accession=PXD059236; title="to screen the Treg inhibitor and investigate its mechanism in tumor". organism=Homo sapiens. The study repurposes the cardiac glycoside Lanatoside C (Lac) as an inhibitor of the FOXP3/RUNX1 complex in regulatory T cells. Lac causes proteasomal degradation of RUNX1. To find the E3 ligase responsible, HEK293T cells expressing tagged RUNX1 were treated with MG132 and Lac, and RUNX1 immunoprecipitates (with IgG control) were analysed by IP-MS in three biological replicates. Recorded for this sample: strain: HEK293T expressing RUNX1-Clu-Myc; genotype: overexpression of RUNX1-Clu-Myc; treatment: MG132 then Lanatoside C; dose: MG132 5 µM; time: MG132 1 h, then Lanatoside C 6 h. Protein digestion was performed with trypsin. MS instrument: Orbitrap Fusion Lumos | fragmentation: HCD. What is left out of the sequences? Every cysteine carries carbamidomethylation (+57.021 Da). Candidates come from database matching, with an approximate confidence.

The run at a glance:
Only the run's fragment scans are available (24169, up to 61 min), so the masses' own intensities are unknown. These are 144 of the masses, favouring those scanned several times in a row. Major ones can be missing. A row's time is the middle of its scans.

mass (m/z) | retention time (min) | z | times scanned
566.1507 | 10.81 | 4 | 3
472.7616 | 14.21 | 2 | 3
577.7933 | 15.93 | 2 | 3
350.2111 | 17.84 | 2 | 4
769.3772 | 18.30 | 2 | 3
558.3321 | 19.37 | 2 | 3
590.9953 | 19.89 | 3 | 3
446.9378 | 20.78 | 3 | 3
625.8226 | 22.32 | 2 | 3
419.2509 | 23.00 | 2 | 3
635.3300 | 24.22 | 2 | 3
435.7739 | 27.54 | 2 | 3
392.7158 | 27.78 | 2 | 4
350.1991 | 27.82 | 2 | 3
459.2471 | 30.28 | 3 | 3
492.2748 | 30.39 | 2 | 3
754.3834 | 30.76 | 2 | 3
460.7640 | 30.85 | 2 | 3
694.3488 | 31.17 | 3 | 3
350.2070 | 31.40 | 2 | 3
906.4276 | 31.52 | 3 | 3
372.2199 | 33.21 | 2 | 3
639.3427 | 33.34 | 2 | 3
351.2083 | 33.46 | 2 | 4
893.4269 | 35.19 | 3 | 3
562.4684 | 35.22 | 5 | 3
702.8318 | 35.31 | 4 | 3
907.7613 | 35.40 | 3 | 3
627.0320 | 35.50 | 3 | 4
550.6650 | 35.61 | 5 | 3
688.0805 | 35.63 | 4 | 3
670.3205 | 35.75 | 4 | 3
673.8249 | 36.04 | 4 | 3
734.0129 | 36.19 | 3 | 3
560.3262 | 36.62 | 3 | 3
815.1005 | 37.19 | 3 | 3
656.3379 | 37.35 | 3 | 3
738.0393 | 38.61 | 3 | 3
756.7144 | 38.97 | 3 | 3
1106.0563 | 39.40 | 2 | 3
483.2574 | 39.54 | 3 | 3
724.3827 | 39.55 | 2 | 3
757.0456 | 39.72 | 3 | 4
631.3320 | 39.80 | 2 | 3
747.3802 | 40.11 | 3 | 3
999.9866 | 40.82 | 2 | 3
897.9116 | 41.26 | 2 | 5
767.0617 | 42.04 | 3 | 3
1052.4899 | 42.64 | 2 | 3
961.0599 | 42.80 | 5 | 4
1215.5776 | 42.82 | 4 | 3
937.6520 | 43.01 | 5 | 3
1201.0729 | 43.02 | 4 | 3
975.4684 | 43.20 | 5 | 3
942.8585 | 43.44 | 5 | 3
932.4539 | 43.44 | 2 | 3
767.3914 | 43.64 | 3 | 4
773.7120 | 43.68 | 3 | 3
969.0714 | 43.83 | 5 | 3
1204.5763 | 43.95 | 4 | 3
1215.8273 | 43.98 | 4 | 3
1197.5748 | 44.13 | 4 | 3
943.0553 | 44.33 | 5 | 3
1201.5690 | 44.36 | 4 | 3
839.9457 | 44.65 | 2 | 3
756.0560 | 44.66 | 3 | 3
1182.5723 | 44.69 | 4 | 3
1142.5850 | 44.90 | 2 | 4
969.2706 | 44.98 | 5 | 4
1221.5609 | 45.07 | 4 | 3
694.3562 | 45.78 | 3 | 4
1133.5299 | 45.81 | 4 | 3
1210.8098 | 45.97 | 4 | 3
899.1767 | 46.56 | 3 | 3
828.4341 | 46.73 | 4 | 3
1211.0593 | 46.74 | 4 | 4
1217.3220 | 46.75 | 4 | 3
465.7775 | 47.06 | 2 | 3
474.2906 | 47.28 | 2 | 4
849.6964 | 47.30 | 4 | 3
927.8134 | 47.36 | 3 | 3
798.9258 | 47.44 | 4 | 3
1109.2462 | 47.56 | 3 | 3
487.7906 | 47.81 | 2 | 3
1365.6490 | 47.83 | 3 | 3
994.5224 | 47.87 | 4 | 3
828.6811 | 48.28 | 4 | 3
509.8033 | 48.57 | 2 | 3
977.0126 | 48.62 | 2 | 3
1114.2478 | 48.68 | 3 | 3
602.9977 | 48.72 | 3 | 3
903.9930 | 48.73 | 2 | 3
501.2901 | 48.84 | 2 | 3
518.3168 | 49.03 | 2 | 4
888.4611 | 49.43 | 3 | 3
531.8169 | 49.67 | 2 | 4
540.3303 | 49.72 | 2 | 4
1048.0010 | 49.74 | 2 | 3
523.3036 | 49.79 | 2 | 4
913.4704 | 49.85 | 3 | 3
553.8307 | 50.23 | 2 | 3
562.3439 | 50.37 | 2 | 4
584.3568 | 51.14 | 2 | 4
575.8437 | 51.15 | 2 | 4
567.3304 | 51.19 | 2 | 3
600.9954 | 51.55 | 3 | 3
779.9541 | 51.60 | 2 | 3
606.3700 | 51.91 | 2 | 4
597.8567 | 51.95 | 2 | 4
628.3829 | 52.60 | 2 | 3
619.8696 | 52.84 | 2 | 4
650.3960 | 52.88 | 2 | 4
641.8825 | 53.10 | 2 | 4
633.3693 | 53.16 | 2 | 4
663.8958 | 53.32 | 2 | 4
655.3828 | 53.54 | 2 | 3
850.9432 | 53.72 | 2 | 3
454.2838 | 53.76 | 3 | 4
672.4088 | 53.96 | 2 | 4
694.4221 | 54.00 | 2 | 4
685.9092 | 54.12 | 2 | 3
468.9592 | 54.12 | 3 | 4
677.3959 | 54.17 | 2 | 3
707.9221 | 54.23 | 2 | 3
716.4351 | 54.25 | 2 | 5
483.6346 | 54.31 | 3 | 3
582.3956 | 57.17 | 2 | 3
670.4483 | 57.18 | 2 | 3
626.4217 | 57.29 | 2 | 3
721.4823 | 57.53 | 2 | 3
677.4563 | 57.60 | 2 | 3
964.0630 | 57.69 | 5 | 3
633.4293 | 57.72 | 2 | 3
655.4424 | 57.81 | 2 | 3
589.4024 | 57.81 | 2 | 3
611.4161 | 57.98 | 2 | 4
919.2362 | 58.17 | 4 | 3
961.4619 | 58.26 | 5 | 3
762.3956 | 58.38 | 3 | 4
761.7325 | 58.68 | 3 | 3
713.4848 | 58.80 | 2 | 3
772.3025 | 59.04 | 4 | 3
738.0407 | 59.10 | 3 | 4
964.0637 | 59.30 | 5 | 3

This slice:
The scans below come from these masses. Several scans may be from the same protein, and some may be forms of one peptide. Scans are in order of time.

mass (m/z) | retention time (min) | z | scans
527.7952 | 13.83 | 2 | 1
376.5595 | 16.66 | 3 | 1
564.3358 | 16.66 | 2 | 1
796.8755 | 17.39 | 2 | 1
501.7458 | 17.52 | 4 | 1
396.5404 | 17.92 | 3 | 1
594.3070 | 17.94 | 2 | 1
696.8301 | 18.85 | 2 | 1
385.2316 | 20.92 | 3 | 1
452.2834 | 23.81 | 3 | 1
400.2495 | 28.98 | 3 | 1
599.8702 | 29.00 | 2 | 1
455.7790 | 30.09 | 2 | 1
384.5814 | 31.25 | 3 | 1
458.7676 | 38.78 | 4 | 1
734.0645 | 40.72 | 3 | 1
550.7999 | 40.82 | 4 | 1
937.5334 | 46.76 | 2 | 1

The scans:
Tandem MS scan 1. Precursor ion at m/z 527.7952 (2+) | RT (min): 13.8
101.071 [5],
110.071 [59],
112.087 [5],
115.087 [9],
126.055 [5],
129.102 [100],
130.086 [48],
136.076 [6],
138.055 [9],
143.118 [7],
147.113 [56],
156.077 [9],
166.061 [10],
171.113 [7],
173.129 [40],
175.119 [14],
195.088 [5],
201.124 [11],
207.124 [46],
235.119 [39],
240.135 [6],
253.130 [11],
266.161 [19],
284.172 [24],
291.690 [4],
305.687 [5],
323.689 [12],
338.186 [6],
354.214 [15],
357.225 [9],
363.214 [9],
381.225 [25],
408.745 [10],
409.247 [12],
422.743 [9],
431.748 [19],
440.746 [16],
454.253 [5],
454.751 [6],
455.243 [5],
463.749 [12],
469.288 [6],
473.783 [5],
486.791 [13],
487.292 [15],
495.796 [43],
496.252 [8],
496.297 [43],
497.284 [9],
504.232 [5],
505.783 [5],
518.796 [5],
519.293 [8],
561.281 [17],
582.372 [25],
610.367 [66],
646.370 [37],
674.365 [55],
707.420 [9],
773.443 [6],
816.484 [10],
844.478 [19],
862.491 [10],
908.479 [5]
Peak labels: y1-H2O at 129.102, b6-CH4SO at 610.367, immonium H at 110.071, y1 at 147.113, b6 at 674.365, y1-NH3 at 130.086, prec-CH4SO^2+ 13C at 496.297, prec-CH4SO^2+ at 495.796, a2 at 173.129, a6 at 646.370, y3 at 381.225, y2 at 284.172, b8-CH4SO at 844.478, y2-H2O at 266.161, b5 at 561.281, b2 at 201.124, b3 at 357.225, b5-CH4SO at 497.284, b7-CH4SO at 707.420, y3-H2O at 363.214, immonium R-NH3 at 112.087, b8 at 908.479
Match: TVRGM[Oxidation]LPHK
How sure: 99%
Alternatives: none

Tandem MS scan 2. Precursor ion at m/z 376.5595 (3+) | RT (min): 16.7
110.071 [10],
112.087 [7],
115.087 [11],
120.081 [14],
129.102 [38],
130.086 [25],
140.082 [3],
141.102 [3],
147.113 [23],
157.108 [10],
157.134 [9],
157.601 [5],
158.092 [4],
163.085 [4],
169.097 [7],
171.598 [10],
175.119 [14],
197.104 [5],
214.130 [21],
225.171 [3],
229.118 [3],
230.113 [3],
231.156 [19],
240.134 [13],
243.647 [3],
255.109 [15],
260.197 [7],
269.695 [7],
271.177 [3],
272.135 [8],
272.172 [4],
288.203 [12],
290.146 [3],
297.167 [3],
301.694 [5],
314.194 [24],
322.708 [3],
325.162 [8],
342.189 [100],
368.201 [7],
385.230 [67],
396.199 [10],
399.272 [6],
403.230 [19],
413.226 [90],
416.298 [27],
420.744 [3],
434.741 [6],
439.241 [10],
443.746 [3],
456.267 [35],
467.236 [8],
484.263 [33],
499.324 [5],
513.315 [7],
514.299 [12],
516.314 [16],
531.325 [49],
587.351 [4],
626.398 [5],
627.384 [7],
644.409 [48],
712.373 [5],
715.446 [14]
Peak labels: b3 at 342.189, b4 at 413.226, y7-NH3^2+ at 385.230, y4 at 531.325, y5 at 644.409, y1-H2O at 129.102, a5 at 456.267, b5 at 484.263, y3 at 416.298, y1-NH3 at 130.086, a3 at 314.194, y1 at 147.113, b2 at 214.130, y6 at 715.446, y4-NH3 at 514.299, b4-NH3 at 396.199, b3^2+ at 171.598, b3-NH3 at 325.162, b5-NH3 at 467.236, internal DR at 272.135, y5-NH3 at 627.384, immonium R-NH3 at 112.087, y2 at 260.197, y4-H2O at 513.315, b8^2+ at 434.741, y3-NH3 at 399.272, y5-H2O at 626.398, b2-NH3 at 197.104, b7 at 712.373, b3-NH3^2+ at 163.085, internal LD at 229.118, y5^2+ at 322.708
Match: RGQAALDRLK
How sure: 99%
Alternatives: none

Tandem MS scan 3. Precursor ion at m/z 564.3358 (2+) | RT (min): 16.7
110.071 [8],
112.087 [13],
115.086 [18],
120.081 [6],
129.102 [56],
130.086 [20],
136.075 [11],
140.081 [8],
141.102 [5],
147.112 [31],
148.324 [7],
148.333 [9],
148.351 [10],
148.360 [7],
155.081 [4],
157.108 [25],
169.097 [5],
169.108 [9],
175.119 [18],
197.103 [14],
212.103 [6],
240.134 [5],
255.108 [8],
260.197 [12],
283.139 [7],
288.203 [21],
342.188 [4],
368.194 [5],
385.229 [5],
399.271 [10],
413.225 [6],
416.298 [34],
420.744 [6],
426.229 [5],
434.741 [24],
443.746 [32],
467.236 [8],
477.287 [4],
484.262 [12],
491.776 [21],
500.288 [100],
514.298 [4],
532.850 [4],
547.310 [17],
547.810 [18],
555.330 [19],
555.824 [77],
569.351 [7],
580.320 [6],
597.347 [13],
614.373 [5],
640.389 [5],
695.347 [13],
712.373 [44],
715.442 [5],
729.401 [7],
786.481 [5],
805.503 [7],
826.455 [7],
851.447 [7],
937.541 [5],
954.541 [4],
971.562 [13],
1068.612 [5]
The same neutral mass as scan 2, at another charge and at about the same time. Shared peaks include scan 2's b4, b5, b7, b8^2+, y1, y2, y3 and y6.
Peak labels: prec-NH3^2+ at 555.824, y1-H2O at 129.102, b7 at 712.373, y3 at 416.298, y1 at 147.112, b8^2+ at 434.741, y1-NH3 at 130.086, prec-H2O^2+ at 555.330, b2-NH3 at 197.103, y9 at 971.562, immonium R-NH3 at 112.087, b7-NH3 at 695.347, b6 at 597.347, y2 at 260.197, b5 at 484.262, y3-NH3 at 399.271, b5-NH3 at 467.236, b8-NH3 at 851.447, a6 at 569.351, b4 at 413.225, b6-NH3 at 580.320, b8-NH3^2+ at 426.229, y7 at 786.481, y6 at 715.442, y7-NH3^2+ at 385.229, y4-NH3 at 514.298, b3 at 342.188, y9-NH3 at 954.541
Match: RGQAALDRLK
How sure: 99%
Alternatives: none

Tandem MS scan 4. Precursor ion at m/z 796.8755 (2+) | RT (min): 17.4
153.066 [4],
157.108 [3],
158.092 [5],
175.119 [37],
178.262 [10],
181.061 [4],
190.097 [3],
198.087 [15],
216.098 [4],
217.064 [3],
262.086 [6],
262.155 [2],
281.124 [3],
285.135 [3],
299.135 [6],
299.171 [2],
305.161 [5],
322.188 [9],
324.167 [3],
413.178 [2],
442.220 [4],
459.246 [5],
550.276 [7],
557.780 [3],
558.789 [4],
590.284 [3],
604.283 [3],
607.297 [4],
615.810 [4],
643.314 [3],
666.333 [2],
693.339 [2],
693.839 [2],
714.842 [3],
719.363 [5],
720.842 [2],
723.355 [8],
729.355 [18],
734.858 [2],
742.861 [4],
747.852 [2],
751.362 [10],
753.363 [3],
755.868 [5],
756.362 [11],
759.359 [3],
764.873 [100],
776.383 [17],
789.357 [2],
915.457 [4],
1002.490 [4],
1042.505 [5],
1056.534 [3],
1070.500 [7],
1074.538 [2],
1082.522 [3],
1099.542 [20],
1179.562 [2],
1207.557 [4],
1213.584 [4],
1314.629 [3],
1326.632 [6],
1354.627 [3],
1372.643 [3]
Peak labels: prec-CH4SO^2+ at 764.873, y1 at 175.119, y9-NH3 at 1099.542, y6 at 776.383, b2-CH4SO at 198.087, y2 at 322.188, y12^2+ at 723.355, y9-NH3^2+ at 550.276, b10-CH4SO at 1070.500, b2 at 262.086, b3-CH4SO at 299.135, y1-NH3 at 158.092, y2-NH3 at 305.161, y5 at 719.363, y3 at 459.246, y3-NH3 at 442.220, y9^2+ at 558.789, b11-CH4SO at 1207.557, y10^2+ at 615.810, y8-NH3 at 1002.490, y10-NH3 at 1213.584, y10-NH3^2+ at 607.297, y7-NH3 at 915.457, b12-CH4SO at 1354.627, b7-CH4SO at 753.363, y1-H2O at 157.108, y11-NH3 at 1314.629, y6-NH3 at 759.359, y12-NH3^2+ at 714.842, y11^2+ at 666.333, b4-CH4SO at 413.178
Match: M[Oxidation]NTNPSRGPYHFR
How sure: 99%
Alternatives: none

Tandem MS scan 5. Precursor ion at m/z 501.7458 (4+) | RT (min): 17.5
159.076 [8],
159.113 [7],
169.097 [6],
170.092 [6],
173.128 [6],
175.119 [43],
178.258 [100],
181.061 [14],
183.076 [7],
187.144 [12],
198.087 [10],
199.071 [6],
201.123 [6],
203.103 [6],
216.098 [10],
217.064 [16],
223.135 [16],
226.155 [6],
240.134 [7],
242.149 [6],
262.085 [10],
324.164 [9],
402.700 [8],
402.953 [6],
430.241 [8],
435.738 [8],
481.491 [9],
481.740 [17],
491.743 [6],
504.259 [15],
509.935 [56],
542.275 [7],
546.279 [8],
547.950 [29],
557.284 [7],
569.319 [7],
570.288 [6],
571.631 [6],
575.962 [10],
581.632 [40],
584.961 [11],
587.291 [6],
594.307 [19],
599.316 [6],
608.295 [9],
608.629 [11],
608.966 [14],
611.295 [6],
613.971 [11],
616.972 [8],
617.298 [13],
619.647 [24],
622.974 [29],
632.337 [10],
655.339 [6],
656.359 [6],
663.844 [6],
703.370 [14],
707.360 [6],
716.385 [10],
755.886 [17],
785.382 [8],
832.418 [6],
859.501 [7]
Peak labels: y13^3+ at 509.935, y1 at 175.119, y15^3+ at 581.632, y14^3+ at 547.950, y16^3+ at 619.647, y10^2+ at 594.307, y13-NH3^2+ at 755.886, y6-NH3 at 716.385, b2-CH4SO at 198.087, b2 at 262.085, y7^2+ at 435.738, y4 at 430.241, y9-NH3^2+ at 557.284, y5-NH3 at 569.319, y12-NH3^2+ at 707.360, y11-NH3^2+ at 663.844
Match: M[Oxidation]NTNPSRGPYHFRAPSR
How sure: 99%
Alternatives: none

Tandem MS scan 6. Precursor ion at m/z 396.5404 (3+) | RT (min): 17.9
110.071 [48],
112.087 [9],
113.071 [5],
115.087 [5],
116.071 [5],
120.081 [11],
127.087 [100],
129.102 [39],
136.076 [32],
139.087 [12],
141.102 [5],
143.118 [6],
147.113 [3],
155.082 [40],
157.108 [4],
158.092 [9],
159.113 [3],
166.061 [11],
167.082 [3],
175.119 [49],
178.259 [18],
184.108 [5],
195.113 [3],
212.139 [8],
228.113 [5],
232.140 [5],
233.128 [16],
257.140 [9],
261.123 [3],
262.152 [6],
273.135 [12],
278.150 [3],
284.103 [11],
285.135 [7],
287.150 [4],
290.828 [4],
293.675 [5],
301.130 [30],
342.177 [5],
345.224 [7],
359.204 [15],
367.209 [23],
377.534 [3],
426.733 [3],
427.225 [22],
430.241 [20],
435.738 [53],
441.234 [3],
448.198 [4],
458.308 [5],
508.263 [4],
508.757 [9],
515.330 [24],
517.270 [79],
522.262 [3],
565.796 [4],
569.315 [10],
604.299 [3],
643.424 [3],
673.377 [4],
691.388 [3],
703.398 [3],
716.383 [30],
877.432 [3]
Compared with scan 5, the neutral mass is about 816.35 Da lighter. Recurring here: scan 5's y1, y4 and y7^2+.
Peak labels: a2 at 127.087, y8^2+ at 517.270, y7^2+ at 435.738, y1 at 175.119, immonium H at 110.071, b2 at 155.082, immonium Y at 136.076, internal YH at 301.130, y6-NH3 at 716.383, y6^2+ at 367.209, y7-NH3^2+ at 427.225, y4 at 430.241, internal PY-CO at 233.128, y3 at 359.204, internal YH-CO at 273.135, immonium F at 120.081, y5-NH3 at 569.315, immonium R-NH3 at 112.087, y1-NH3 at 158.092, internal HF-CO at 257.140, y8-NH3^2+ at 508.757, internal HF at 285.135, y2 at 262.152, y3-NH3 at 342.177, y5^2+ at 293.675, y9^2+ at 565.796, y8-H2O^2+ at 508.263, y1-H2O at 157.108, y7^3+ at 290.828, internal YHF at 448.198, y7-H2O^2+ at 426.733, internal YHFR at 604.299, y9^3+ at 377.534, internal HFR at 441.234, internal PY at 261.123
Match: GPYHFRAPSR
How sure: 99%
Alternatives: none

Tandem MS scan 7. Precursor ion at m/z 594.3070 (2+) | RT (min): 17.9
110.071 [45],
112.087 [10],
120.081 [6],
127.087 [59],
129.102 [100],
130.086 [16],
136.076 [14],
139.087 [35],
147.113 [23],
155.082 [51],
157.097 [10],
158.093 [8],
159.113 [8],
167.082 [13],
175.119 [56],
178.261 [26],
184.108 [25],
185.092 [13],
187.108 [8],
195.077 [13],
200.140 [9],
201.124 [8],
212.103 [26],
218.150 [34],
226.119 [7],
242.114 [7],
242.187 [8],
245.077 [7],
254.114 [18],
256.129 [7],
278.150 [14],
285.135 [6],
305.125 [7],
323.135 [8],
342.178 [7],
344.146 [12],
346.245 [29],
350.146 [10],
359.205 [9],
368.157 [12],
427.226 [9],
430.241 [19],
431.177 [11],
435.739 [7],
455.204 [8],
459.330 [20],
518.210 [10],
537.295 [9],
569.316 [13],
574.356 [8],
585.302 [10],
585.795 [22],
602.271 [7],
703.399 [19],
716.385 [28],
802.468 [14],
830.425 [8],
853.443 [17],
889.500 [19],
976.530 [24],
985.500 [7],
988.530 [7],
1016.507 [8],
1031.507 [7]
Same neutral mass as scan 6, at another charge and at about the same time. Shared peaks include scan 6's b2, y1, y3, y4 and y7^2+.
Peak labels: a2 at 127.087, y1 at 175.119, b2 at 155.082, immonium H at 110.071, y6-NH3 at 716.385, prec-NH3^2+ at 585.795, y4 at 430.241, y7-NH3 at 853.443, immonium Y at 136.076, y5-NH3 at 569.316, prec-H2O^2+ at 585.302, immonium R-NH3 at 112.087, y3 at 359.205, y7-NH3^2+ at 427.226, y1-NH3 at 158.093, b4 at 455.204, y8-NH3 at 1016.507, y7^2+ at 435.739, internal APS at 256.129, y3-NH3 at 342.178, b5 at 602.271, immonium F at 120.081
Match: GPYHFRAPSR
How sure: 99%
Alternatives: none

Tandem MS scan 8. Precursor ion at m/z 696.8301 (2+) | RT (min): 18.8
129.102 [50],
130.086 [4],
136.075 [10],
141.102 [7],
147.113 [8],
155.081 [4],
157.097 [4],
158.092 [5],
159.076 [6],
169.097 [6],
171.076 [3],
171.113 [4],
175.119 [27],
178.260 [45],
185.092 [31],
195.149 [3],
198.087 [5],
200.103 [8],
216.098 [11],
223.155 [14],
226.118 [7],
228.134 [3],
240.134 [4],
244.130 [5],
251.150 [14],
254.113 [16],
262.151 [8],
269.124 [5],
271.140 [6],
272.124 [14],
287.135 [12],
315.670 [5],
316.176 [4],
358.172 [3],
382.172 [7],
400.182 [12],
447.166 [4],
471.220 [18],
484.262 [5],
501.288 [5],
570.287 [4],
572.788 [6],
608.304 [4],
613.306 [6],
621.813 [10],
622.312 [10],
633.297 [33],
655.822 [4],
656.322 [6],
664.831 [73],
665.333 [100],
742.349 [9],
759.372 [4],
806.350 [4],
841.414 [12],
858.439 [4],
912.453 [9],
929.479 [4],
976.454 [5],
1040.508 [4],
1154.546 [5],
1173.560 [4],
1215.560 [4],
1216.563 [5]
Peak labels: prec-CH4SO^2+ 13C at 665.333, prec-CH4SO^2+ at 664.831, b2 at 185.092, y1 at 175.119, b5 at 471.220, b3-H2O at 254.113, b3 at 272.124, b4 at 400.182, internal ASQ at 287.135, y2 at 262.151, b4-H2O at 382.172, y8-NH3 at 976.454, y1-NH3 at 158.092, a3 at 244.130, internal ASQ-H2O at 269.124, b11-CH4SO at 1154.546, y4-CH4SO at 501.288, y8-CH4SO at 929.479, y7-CH4SO at 858.439, y6-CH4SO at 759.372, y6-NH3 at 806.350, b6 at 570.287, a2 at 157.097, internal ASQA at 358.172
Match: [Acetyl]-AASQAVEEM[Oxidation]RSR
How sure: 99%
Alternatives: none

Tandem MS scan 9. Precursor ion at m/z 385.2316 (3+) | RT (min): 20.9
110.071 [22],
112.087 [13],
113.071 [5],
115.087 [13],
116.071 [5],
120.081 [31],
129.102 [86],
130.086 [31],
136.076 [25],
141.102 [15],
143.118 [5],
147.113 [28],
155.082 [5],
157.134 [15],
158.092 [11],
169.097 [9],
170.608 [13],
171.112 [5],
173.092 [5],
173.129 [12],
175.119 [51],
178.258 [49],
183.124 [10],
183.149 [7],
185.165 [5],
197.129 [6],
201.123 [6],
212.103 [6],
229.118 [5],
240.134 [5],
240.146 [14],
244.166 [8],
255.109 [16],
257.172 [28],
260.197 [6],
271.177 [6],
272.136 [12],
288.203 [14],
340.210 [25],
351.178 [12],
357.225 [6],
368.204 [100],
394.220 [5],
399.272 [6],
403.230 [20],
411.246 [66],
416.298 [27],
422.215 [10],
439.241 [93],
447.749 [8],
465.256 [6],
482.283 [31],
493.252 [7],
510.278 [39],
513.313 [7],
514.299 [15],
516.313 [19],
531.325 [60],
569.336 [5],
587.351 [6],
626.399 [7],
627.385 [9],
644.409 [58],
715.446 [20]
Compared with scan 3, the neutral mass is about 26.02 Da heavier. The peaks in common include that scan's y1, y2, y3 and y6. Moved by the same mass, divided by the ion's charge: scan 3's b3 to 368.204, b4 to 439.241, b5 to 510.278, b8^2+ to 447.749.
Peak labels: b3 at 368.204, b4 at 439.241, y1-H2O at 129.102, a4 at 411.246, y4 at 531.325, y5 at 644.409, b5 at 510.278, a5 at 482.283, y1-NH3 at 130.086, y1 at 147.113, y3 at 416.298, a3 at 340.210, y6 at 715.446, y4-NH3 at 514.299, b2 at 240.146, immonium R-NH3 at 112.087, b3-NH3 at 351.178, internal DR at 272.136, b1 at 183.124, b4-NH3 at 422.215, y5-NH3 at 627.385, b8^2+ at 447.749, y4-H2O at 513.313, y5-H2O at 626.399, b5-NH3 at 493.252, y3-NH3 at 399.272, internal LD-CO at 201.123, y2 at 260.197, internal LD at 229.118
Match: [Delta:H(2)C(2)]-RGQAALDRLK
How sure: 90%
Alternatives: none

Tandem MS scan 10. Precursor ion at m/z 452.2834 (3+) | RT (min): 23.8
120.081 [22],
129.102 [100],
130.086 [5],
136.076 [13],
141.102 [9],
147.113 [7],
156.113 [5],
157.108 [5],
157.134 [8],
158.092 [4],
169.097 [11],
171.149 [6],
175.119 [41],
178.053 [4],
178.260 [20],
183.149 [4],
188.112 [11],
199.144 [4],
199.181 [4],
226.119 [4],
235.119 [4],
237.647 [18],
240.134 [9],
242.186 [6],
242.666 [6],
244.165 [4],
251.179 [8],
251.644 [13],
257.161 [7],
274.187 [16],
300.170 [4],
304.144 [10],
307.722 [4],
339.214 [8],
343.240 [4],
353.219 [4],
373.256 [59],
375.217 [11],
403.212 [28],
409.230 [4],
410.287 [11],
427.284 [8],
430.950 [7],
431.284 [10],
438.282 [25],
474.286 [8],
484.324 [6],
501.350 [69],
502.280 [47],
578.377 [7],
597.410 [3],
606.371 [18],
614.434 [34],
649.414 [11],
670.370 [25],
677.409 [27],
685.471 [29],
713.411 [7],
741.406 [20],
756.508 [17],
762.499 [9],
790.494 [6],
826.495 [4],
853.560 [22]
Peak labels: y4 at 501.350, y3 at 373.256, b4 at 502.280, y1 at 175.119, y5 at 614.434, y6 at 685.471, b3 at 403.212, b7-CH4SO at 677.409, b4-CH4SO at 438.282, b6 at 670.370, y8 at 853.560, b7 at 741.406, b6-CH4SO at 606.371, y7 at 756.508, y2 at 274.187, b4^2+ at 251.644, internal PA at 169.097, a3 at 375.217, b2 at 304.144, prec-CH4SO^3+ 13C at 431.284, internal PA-CO at 141.102, internal PAA at 240.134, y8^2+ at 427.284, y4^2+ at 251.179, a4 at 474.286, b3-CH4SO at 339.214, prec-CH4SO^3+ at 430.950, y2-NH3 at 257.161, a7 at 713.411, y4-NH3 at 484.324, b8-CH4SO at 790.494, y4-NH3^2+ at 242.666, internal LK at 242.186, internal VV-CO at 171.149, y1-H2O at 157.108, y5^2+ at 307.722, y6^2+ at 343.240, internal VV at 199.144, b5^2+ at 300.170, y1-NH3 at 158.092, internal PAAL at 353.219, y5-NH3 at 597.410
Match: RM[Oxidation]VVPAALKVVR
How sure: 99%
Alternatives: none

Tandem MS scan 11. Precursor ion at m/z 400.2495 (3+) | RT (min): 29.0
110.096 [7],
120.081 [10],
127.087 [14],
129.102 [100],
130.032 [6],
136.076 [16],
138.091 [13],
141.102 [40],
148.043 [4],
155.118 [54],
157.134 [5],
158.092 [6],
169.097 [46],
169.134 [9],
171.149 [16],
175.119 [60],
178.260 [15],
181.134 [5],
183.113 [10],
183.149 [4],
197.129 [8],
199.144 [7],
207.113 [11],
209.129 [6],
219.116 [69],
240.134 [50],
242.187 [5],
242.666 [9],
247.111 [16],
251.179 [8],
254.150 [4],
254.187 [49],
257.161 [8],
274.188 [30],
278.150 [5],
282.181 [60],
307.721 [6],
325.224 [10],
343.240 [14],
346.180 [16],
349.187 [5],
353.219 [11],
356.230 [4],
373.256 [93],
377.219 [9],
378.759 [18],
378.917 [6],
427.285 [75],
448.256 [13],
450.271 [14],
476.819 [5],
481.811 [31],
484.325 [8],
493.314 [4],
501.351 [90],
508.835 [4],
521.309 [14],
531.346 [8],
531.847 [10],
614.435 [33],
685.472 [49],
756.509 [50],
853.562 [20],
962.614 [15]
Against scan 10, this peptide measures about 156.10 Da lighter. Shared peaks include scan 10's y4^2+, y5, y5^2+, y6, y6^2+, y7, y8 and y8^2+. Moved by the same mass: scan 10's b3 to 247.111 (b2 here), b4 to 346.180 (b3 here).
Peak labels: y3 at 373.256, y4 at 501.351, y8^2+ at 427.285, a2 at 219.116, b3-CH4SO at 282.181, y1 at 175.119, internal PAA at 240.134, y7 at 756.509, y6 at 685.472, internal PA at 169.097, internal PA-CO at 141.102, y5 at 614.435, y2 at 274.188, y8 at 853.562, y7^2+ at 378.759, b2 at 247.111, internal VV-CO at 171.149, b3 at 346.180, b6-CH4SO at 521.309, b5-CH4SO at 450.271, y6^2+ at 343.240, internal PAAL at 353.219, b2-CH4SO at 183.113, y4-NH3^2+ at 242.666, internal VP-CO at 169.134, y4^2+ at 251.179, internal VP at 197.129, y2-NH3 at 257.161, y4-NH3 at 484.325, internal VV at 199.144, prec-CH4SO^3+ at 378.917, y1-NH3 at 158.092, y5^2+ at 307.721, internal LK at 242.187, y9^2+ at 476.819, y3-NH3 at 356.230
Match: M[Oxidation]VVPAALKVVR
How sure: 99%
Alternatives: none

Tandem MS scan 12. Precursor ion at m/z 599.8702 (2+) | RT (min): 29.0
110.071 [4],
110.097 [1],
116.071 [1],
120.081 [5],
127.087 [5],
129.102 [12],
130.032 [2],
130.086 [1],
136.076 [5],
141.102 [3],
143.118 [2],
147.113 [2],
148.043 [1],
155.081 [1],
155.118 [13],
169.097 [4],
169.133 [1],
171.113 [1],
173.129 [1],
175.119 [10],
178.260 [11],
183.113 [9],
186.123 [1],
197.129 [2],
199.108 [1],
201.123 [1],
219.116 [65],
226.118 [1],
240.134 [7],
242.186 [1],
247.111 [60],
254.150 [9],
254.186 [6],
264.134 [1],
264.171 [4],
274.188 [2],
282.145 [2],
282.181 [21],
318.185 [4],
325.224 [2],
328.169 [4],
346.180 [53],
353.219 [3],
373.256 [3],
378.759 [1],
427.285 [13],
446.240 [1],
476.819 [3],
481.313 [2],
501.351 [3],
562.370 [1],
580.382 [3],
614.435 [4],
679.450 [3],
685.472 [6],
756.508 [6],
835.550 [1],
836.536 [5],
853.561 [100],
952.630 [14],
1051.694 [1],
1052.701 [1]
The same neutral mass as scan 11, at another charge and at about the same time. Recurring here: that scan's y4, y5, y6, y7, y7^2+, y8, y8^2+ and y9^2+.
Peak labels: y8 at 853.561, a2 at 219.116, b2 at 247.111, b3 at 346.180, b3-CH4SO at 282.181, y9 at 952.630, y8^2+ at 427.285, y1 at 175.119, b2-CH4SO at 183.113, internal PAA at 240.134, y6 at 685.472, y7 at 756.508, y8-NH3 at 836.536, a3 at 318.185, b3-H2O at 328.169, y5 at 614.435, internal PA at 169.097, y4 at 501.351, internal PAAL at 353.219, y9^2+ at 476.819, y3 at 373.256, internal PAALKV at 580.382, internal PA-CO at 141.102, internal PAALK at 481.313, internal VP at 197.129, y2 at 274.188, y10 13C at 1052.701, internal VP-CO at 169.133, y7^2+ at 378.759, internal LK at 242.186, y10 at 1051.694
Match: M[Oxidation]VVPAALKVVR
How sure: 99%
Alternatives: none

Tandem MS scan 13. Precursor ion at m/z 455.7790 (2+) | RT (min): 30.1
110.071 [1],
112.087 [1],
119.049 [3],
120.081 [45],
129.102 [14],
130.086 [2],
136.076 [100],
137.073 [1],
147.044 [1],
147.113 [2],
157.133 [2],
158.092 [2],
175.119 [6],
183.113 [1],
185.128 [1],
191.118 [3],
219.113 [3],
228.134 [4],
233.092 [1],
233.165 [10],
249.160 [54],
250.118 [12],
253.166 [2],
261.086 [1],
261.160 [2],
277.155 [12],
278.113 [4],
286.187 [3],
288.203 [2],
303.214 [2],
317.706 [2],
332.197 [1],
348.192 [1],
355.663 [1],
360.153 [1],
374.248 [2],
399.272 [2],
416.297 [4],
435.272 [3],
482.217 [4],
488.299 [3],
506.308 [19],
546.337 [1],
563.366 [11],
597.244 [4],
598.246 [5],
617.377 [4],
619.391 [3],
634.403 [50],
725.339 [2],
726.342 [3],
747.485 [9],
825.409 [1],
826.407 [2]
Peak labels: immonium Y at 136.076, a2 at 249.160, y5 at 634.403, immonium F at 120.081, y1-H2O at 129.102, b2 at 277.155, y4 at 563.366, internal FL-CO at 233.165, y6 at 747.485, y3 at 416.297, y5-NH3 at 617.377, internal AF-CO at 191.118, internal AF at 219.113, internal AFLR at 488.299, y2-NH3 at 286.187, y6^2+ at 374.248, internal LA-CO at 157.133, y3-NH3 at 399.272, y5^2+ at 317.706, y1 at 147.113, y1-NH3 at 130.086, internal FL at 261.160, y2 at 303.214, internal LAF at 332.197, b3 at 348.192, immonium R-NH3 at 112.087, internal LA at 185.128, y4-NH3 at 546.337
Match: YLAFLRK
How sure: 99%
Alternatives: none

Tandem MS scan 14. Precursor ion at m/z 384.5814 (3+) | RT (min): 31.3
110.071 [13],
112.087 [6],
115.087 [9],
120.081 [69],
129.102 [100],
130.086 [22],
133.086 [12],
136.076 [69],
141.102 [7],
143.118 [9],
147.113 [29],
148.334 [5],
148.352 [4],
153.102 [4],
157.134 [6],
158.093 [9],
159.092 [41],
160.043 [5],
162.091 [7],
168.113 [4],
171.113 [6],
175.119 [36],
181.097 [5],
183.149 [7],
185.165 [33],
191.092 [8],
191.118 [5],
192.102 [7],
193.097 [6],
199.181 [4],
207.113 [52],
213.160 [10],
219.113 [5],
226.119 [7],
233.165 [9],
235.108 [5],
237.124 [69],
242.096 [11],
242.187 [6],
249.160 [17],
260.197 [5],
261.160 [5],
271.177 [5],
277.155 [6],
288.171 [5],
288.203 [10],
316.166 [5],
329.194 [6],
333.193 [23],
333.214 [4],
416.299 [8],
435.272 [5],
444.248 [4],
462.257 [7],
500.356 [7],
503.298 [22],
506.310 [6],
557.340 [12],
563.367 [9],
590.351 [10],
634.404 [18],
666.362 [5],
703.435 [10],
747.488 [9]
Against scan 13, the neutral mass is about 241.18 Da heavier. Shared peaks include scan 13's y1, y3, y4, y5 and y6.
Peak labels: y1-H2O at 129.102, immonium F at 120.081, immonium Y at 136.076, y1 at 147.113, y1-NH3 at 130.086, y5 at 634.404, y6 at 747.488, y4 at 563.367, y3 at 416.299, immonium R-NH3 at 112.087, b2 at 242.187
Match: LKYLAFLRK
How sure: 98%
Alternatives: none

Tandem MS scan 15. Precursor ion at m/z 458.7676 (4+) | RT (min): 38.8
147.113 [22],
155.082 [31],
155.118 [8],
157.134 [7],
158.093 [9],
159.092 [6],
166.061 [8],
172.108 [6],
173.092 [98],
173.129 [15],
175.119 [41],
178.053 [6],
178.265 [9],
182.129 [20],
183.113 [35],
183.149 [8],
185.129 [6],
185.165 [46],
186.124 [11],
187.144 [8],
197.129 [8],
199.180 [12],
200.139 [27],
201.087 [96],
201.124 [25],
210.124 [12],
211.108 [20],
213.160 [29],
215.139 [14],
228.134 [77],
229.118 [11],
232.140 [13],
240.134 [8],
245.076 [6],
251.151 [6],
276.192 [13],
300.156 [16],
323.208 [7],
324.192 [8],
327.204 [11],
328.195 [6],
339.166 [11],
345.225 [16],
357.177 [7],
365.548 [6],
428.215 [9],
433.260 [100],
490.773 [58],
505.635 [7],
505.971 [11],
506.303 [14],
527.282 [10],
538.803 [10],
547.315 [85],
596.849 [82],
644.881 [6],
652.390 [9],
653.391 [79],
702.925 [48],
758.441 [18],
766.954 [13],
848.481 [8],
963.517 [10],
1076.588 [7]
Peak labels: y8^2+ at 433.260, a2 at 173.092, b2 at 201.087, y10^2+ at 547.315, y11^2+ at 596.849, y12^2+ at 653.391, internal VQ at 228.134, y9^2+ at 490.773, y13^2+ at 702.925, internal VL-CO at 185.165, y1 at 175.119, internal VL at 213.160, internal VQ-CO at 200.139, internal EV-CO at 201.124, internal EV-H2O at 211.108, y14-NH3^2+ at 758.441, b3 at 300.156, y3 at 345.225, y14^2+ at 766.954, y2 at 232.140, internal EVQ-H2O at 339.166, internal VQV at 327.204, internal EV at 229.118, y9-NH3 at 963.517, b5 at 527.282, y10-NH3^2+ at 538.803, y1-NH3 at 158.093, b4 at 428.215, y6 at 652.390, y8-NH3 at 848.481, y10-NH3 at 1076.588, internal EVQ at 357.177, y3-NH3 at 328.195, y12-NH3^2+ at 644.881, internal HL at 251.151
Match: AEVQVLVLDGRGHLLGR
How sure: 99%
Alternatives: none

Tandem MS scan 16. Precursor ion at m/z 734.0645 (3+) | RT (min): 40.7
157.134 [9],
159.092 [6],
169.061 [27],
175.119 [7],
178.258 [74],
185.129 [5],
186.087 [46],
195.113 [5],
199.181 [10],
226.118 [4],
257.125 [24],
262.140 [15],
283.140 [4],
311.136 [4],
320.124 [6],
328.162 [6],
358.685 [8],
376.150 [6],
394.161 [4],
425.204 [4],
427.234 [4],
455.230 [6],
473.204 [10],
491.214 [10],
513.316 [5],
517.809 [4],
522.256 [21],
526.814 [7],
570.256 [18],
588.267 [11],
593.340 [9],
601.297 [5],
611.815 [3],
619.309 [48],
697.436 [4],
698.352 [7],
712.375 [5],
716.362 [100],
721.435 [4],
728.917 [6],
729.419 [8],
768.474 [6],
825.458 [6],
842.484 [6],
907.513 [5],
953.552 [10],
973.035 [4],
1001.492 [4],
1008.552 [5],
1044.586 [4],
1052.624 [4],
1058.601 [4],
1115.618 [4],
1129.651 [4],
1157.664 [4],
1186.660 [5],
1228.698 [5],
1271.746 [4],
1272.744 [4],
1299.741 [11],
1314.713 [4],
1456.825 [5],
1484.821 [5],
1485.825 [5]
Peak labels: y6 at 716.362, y5 at 619.309, b2 at 186.087, b2-NH3 at 169.061, b3 at 257.125, y4 at 522.256, internal PPPYD at 570.256, y2 at 262.140, b9 at 953.552, internal PPYD at 473.204, internal AL-CO at 157.134, y6^2+ at 358.685, b10^2+ at 526.814, y6-H2O at 698.352, b4 at 328.162, internal FDG at 320.124, b8 at 825.458, internal PPPY at 455.230, internal PYD at 376.150, a14 at 1456.825, internal PP at 195.113, b14 13C at 1485.825, y5-H2O at 601.297, b7 at 712.375, internal DRLK at 513.316, internal AL at 185.129, b14 at 1484.821, b4-NH3 at 311.136, b12 at 1314.713, b10-H2O^2+ at 517.809, b10 at 1052.624, y3 at 425.204, y9 at 1001.492
Match: GQAALDRLKVFDGIPPPYDK
How sure: 99%
Alternatives: none

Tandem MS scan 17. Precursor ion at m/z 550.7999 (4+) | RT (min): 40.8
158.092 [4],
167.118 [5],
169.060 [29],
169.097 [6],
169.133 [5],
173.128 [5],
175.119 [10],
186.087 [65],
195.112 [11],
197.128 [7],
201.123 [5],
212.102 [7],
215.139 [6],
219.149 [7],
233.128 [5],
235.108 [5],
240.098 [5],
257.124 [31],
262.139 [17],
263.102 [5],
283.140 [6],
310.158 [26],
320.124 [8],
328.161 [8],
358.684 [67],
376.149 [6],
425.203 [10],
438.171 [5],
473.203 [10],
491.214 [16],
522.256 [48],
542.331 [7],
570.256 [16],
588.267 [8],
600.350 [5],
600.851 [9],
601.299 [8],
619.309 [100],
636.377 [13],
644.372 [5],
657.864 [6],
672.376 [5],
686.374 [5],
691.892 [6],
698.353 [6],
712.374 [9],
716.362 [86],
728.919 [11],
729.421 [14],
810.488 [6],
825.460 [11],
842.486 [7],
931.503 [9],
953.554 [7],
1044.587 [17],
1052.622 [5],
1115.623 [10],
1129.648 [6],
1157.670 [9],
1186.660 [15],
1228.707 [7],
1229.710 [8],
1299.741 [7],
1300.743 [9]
The same neutral mass as scan 16, in a different charge state and at about the same time. Recurring here: scan 16's b9, b10, y2, y3, y4, y5, y6 and y6^2+.
Peak labels: y5 at 619.309, y6 at 716.362, y6^2+ at 358.684, b2 at 186.087, y4 at 522.256, b3 at 257.124, b2-NH3 at 169.060, y5^2+ at 310.158, y2 at 262.139, internal PPPYD at 570.256, internal PP at 195.112, b8 at 825.460, y3 at 425.203, internal PPYD at 473.203, b7 at 712.374, internal FDG at 320.124, y5-H2O at 601.299, b4 at 328.161, b9 at 953.554, internal PYD at 376.149, y6-H2O at 698.353, b12^2+ at 657.864, internal FD at 263.102, b13^2+ at 686.374, b11^2+ at 600.350, b3-NH3 at 240.098, internal FD-CO at 235.108, b10 at 1052.622, internal PP-CO at 167.118, y18^3+ at 672.376, a2 at 158.092
Match: GQAALDRLKVFDGIPPPYDK
How sure: 99%
Alternatives: none

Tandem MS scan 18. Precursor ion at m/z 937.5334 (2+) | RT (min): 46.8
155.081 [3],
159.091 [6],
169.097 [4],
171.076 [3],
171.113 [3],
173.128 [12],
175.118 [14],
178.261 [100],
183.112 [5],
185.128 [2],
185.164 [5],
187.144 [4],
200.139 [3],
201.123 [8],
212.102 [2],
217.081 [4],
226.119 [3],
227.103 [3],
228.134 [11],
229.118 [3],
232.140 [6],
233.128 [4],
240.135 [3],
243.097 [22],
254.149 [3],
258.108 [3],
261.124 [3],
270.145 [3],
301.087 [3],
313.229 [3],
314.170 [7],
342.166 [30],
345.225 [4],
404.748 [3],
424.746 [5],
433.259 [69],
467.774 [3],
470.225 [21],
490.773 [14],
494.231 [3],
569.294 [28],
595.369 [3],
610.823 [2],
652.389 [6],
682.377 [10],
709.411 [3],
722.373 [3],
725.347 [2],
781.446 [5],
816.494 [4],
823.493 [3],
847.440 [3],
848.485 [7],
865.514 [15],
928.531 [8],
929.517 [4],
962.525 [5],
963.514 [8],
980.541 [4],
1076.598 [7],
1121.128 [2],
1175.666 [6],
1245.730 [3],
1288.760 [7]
Against scan 15, this peptide measures about 42.01 Da heavier. Shared peaks include that scan's y1, y2, y3, y6, y8^2+ and y9^2+. Moved by the same mass: scan 15's b2 to 243.097, b3 to 342.166, b4 to 470.225, b5 to 569.294.
Peak labels: y8^2+ at 433.259, b3 at 342.166, b5 at 569.294, b2 at 243.097, b4 at 470.225, y8 at 865.514, y9^2+ at 490.773, y1 at 175.118, internal VQ at 228.134, b6 at 682.377, internal EV-CO at 201.123, y9-NH3 at 963.514, prec-H2O^2+ at 928.531, a3 at 314.170, y12-NH3 at 1288.760, y10-NH3 at 1076.598, y8-NH3 at 848.485, y6 at 652.389, y2 at 232.140, y11-NH3 at 1175.666, b7 at 781.446, y8-NH3^2+ at 424.746, y9-H2O at 962.525, y9 at 980.541, y15^2+ at 816.494, y3 at 345.225, y5 at 595.369, internal VQ-CO at 200.139, internal EV at 229.118, internal LG at 171.113
Match: [Acetyl]-AEVQVLVLDGRGHLLGR
How sure: 99%
Alternatives: none

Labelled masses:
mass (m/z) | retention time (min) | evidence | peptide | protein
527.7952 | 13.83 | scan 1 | TVRGM[Oxidation]LPHK | RPL13A
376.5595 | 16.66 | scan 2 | RGQAALDRLK | RPL13A
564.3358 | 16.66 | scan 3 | RGQAALDRLK | RPL13A
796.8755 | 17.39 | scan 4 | M[Oxidation]NTNPSRGPYHFR | RPL13A
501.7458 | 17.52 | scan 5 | M[Oxidation]NTNPSRGPYHFRAPSR | RPL13A
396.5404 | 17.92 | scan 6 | GPYHFRAPSR | RPL13A
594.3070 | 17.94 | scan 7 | GPYHFRAPSR | RPL13A
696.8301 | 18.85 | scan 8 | [Acetyl]-AASQAVEEM[Oxidation]RSR | POLR1C
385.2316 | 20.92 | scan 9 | [Delta:H(2)C(2)]-RGQAALDRLK | RPL13A
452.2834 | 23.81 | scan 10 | RM[Oxidation]VVPAALKVVR | RPL13A (or a close relative)
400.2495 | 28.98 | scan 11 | M[Oxidation]VVPAALKVVR | RPL13A (or a close relative)
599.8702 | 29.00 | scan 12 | M[Oxidation]VVPAALKVVR | RPL13A (or a close relative)
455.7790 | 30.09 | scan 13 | YLAFLRK | RPL13A
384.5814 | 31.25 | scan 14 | LKYLAFLRK | RPL13A
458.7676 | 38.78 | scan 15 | AEVQVLVLDGRGHLLGR | RPL13A
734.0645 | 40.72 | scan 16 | GQAALDRLKVFDGIPPPYDK | RPL13A
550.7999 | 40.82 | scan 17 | GQAALDRLKVFDGIPPPYDK | RPL13A
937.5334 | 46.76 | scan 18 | [Acetyl]-AEVQVLVLDGRGHLLGR | RPL13A

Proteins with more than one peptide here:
- Scans 1, 2, 3, 4, 5, 6, 7, 9, 10, 11, 12, 13, 14, 15, 16, 17 and 18: 11 peptides of Large ribosomal subunit protein uL13 (RPL13A, P40429). These scans cover residues 2-18, 52-60, 62-78, 83-91, 94-114 and 117-128 of its 203 residues. 2 of the peptides could also come from a close relative.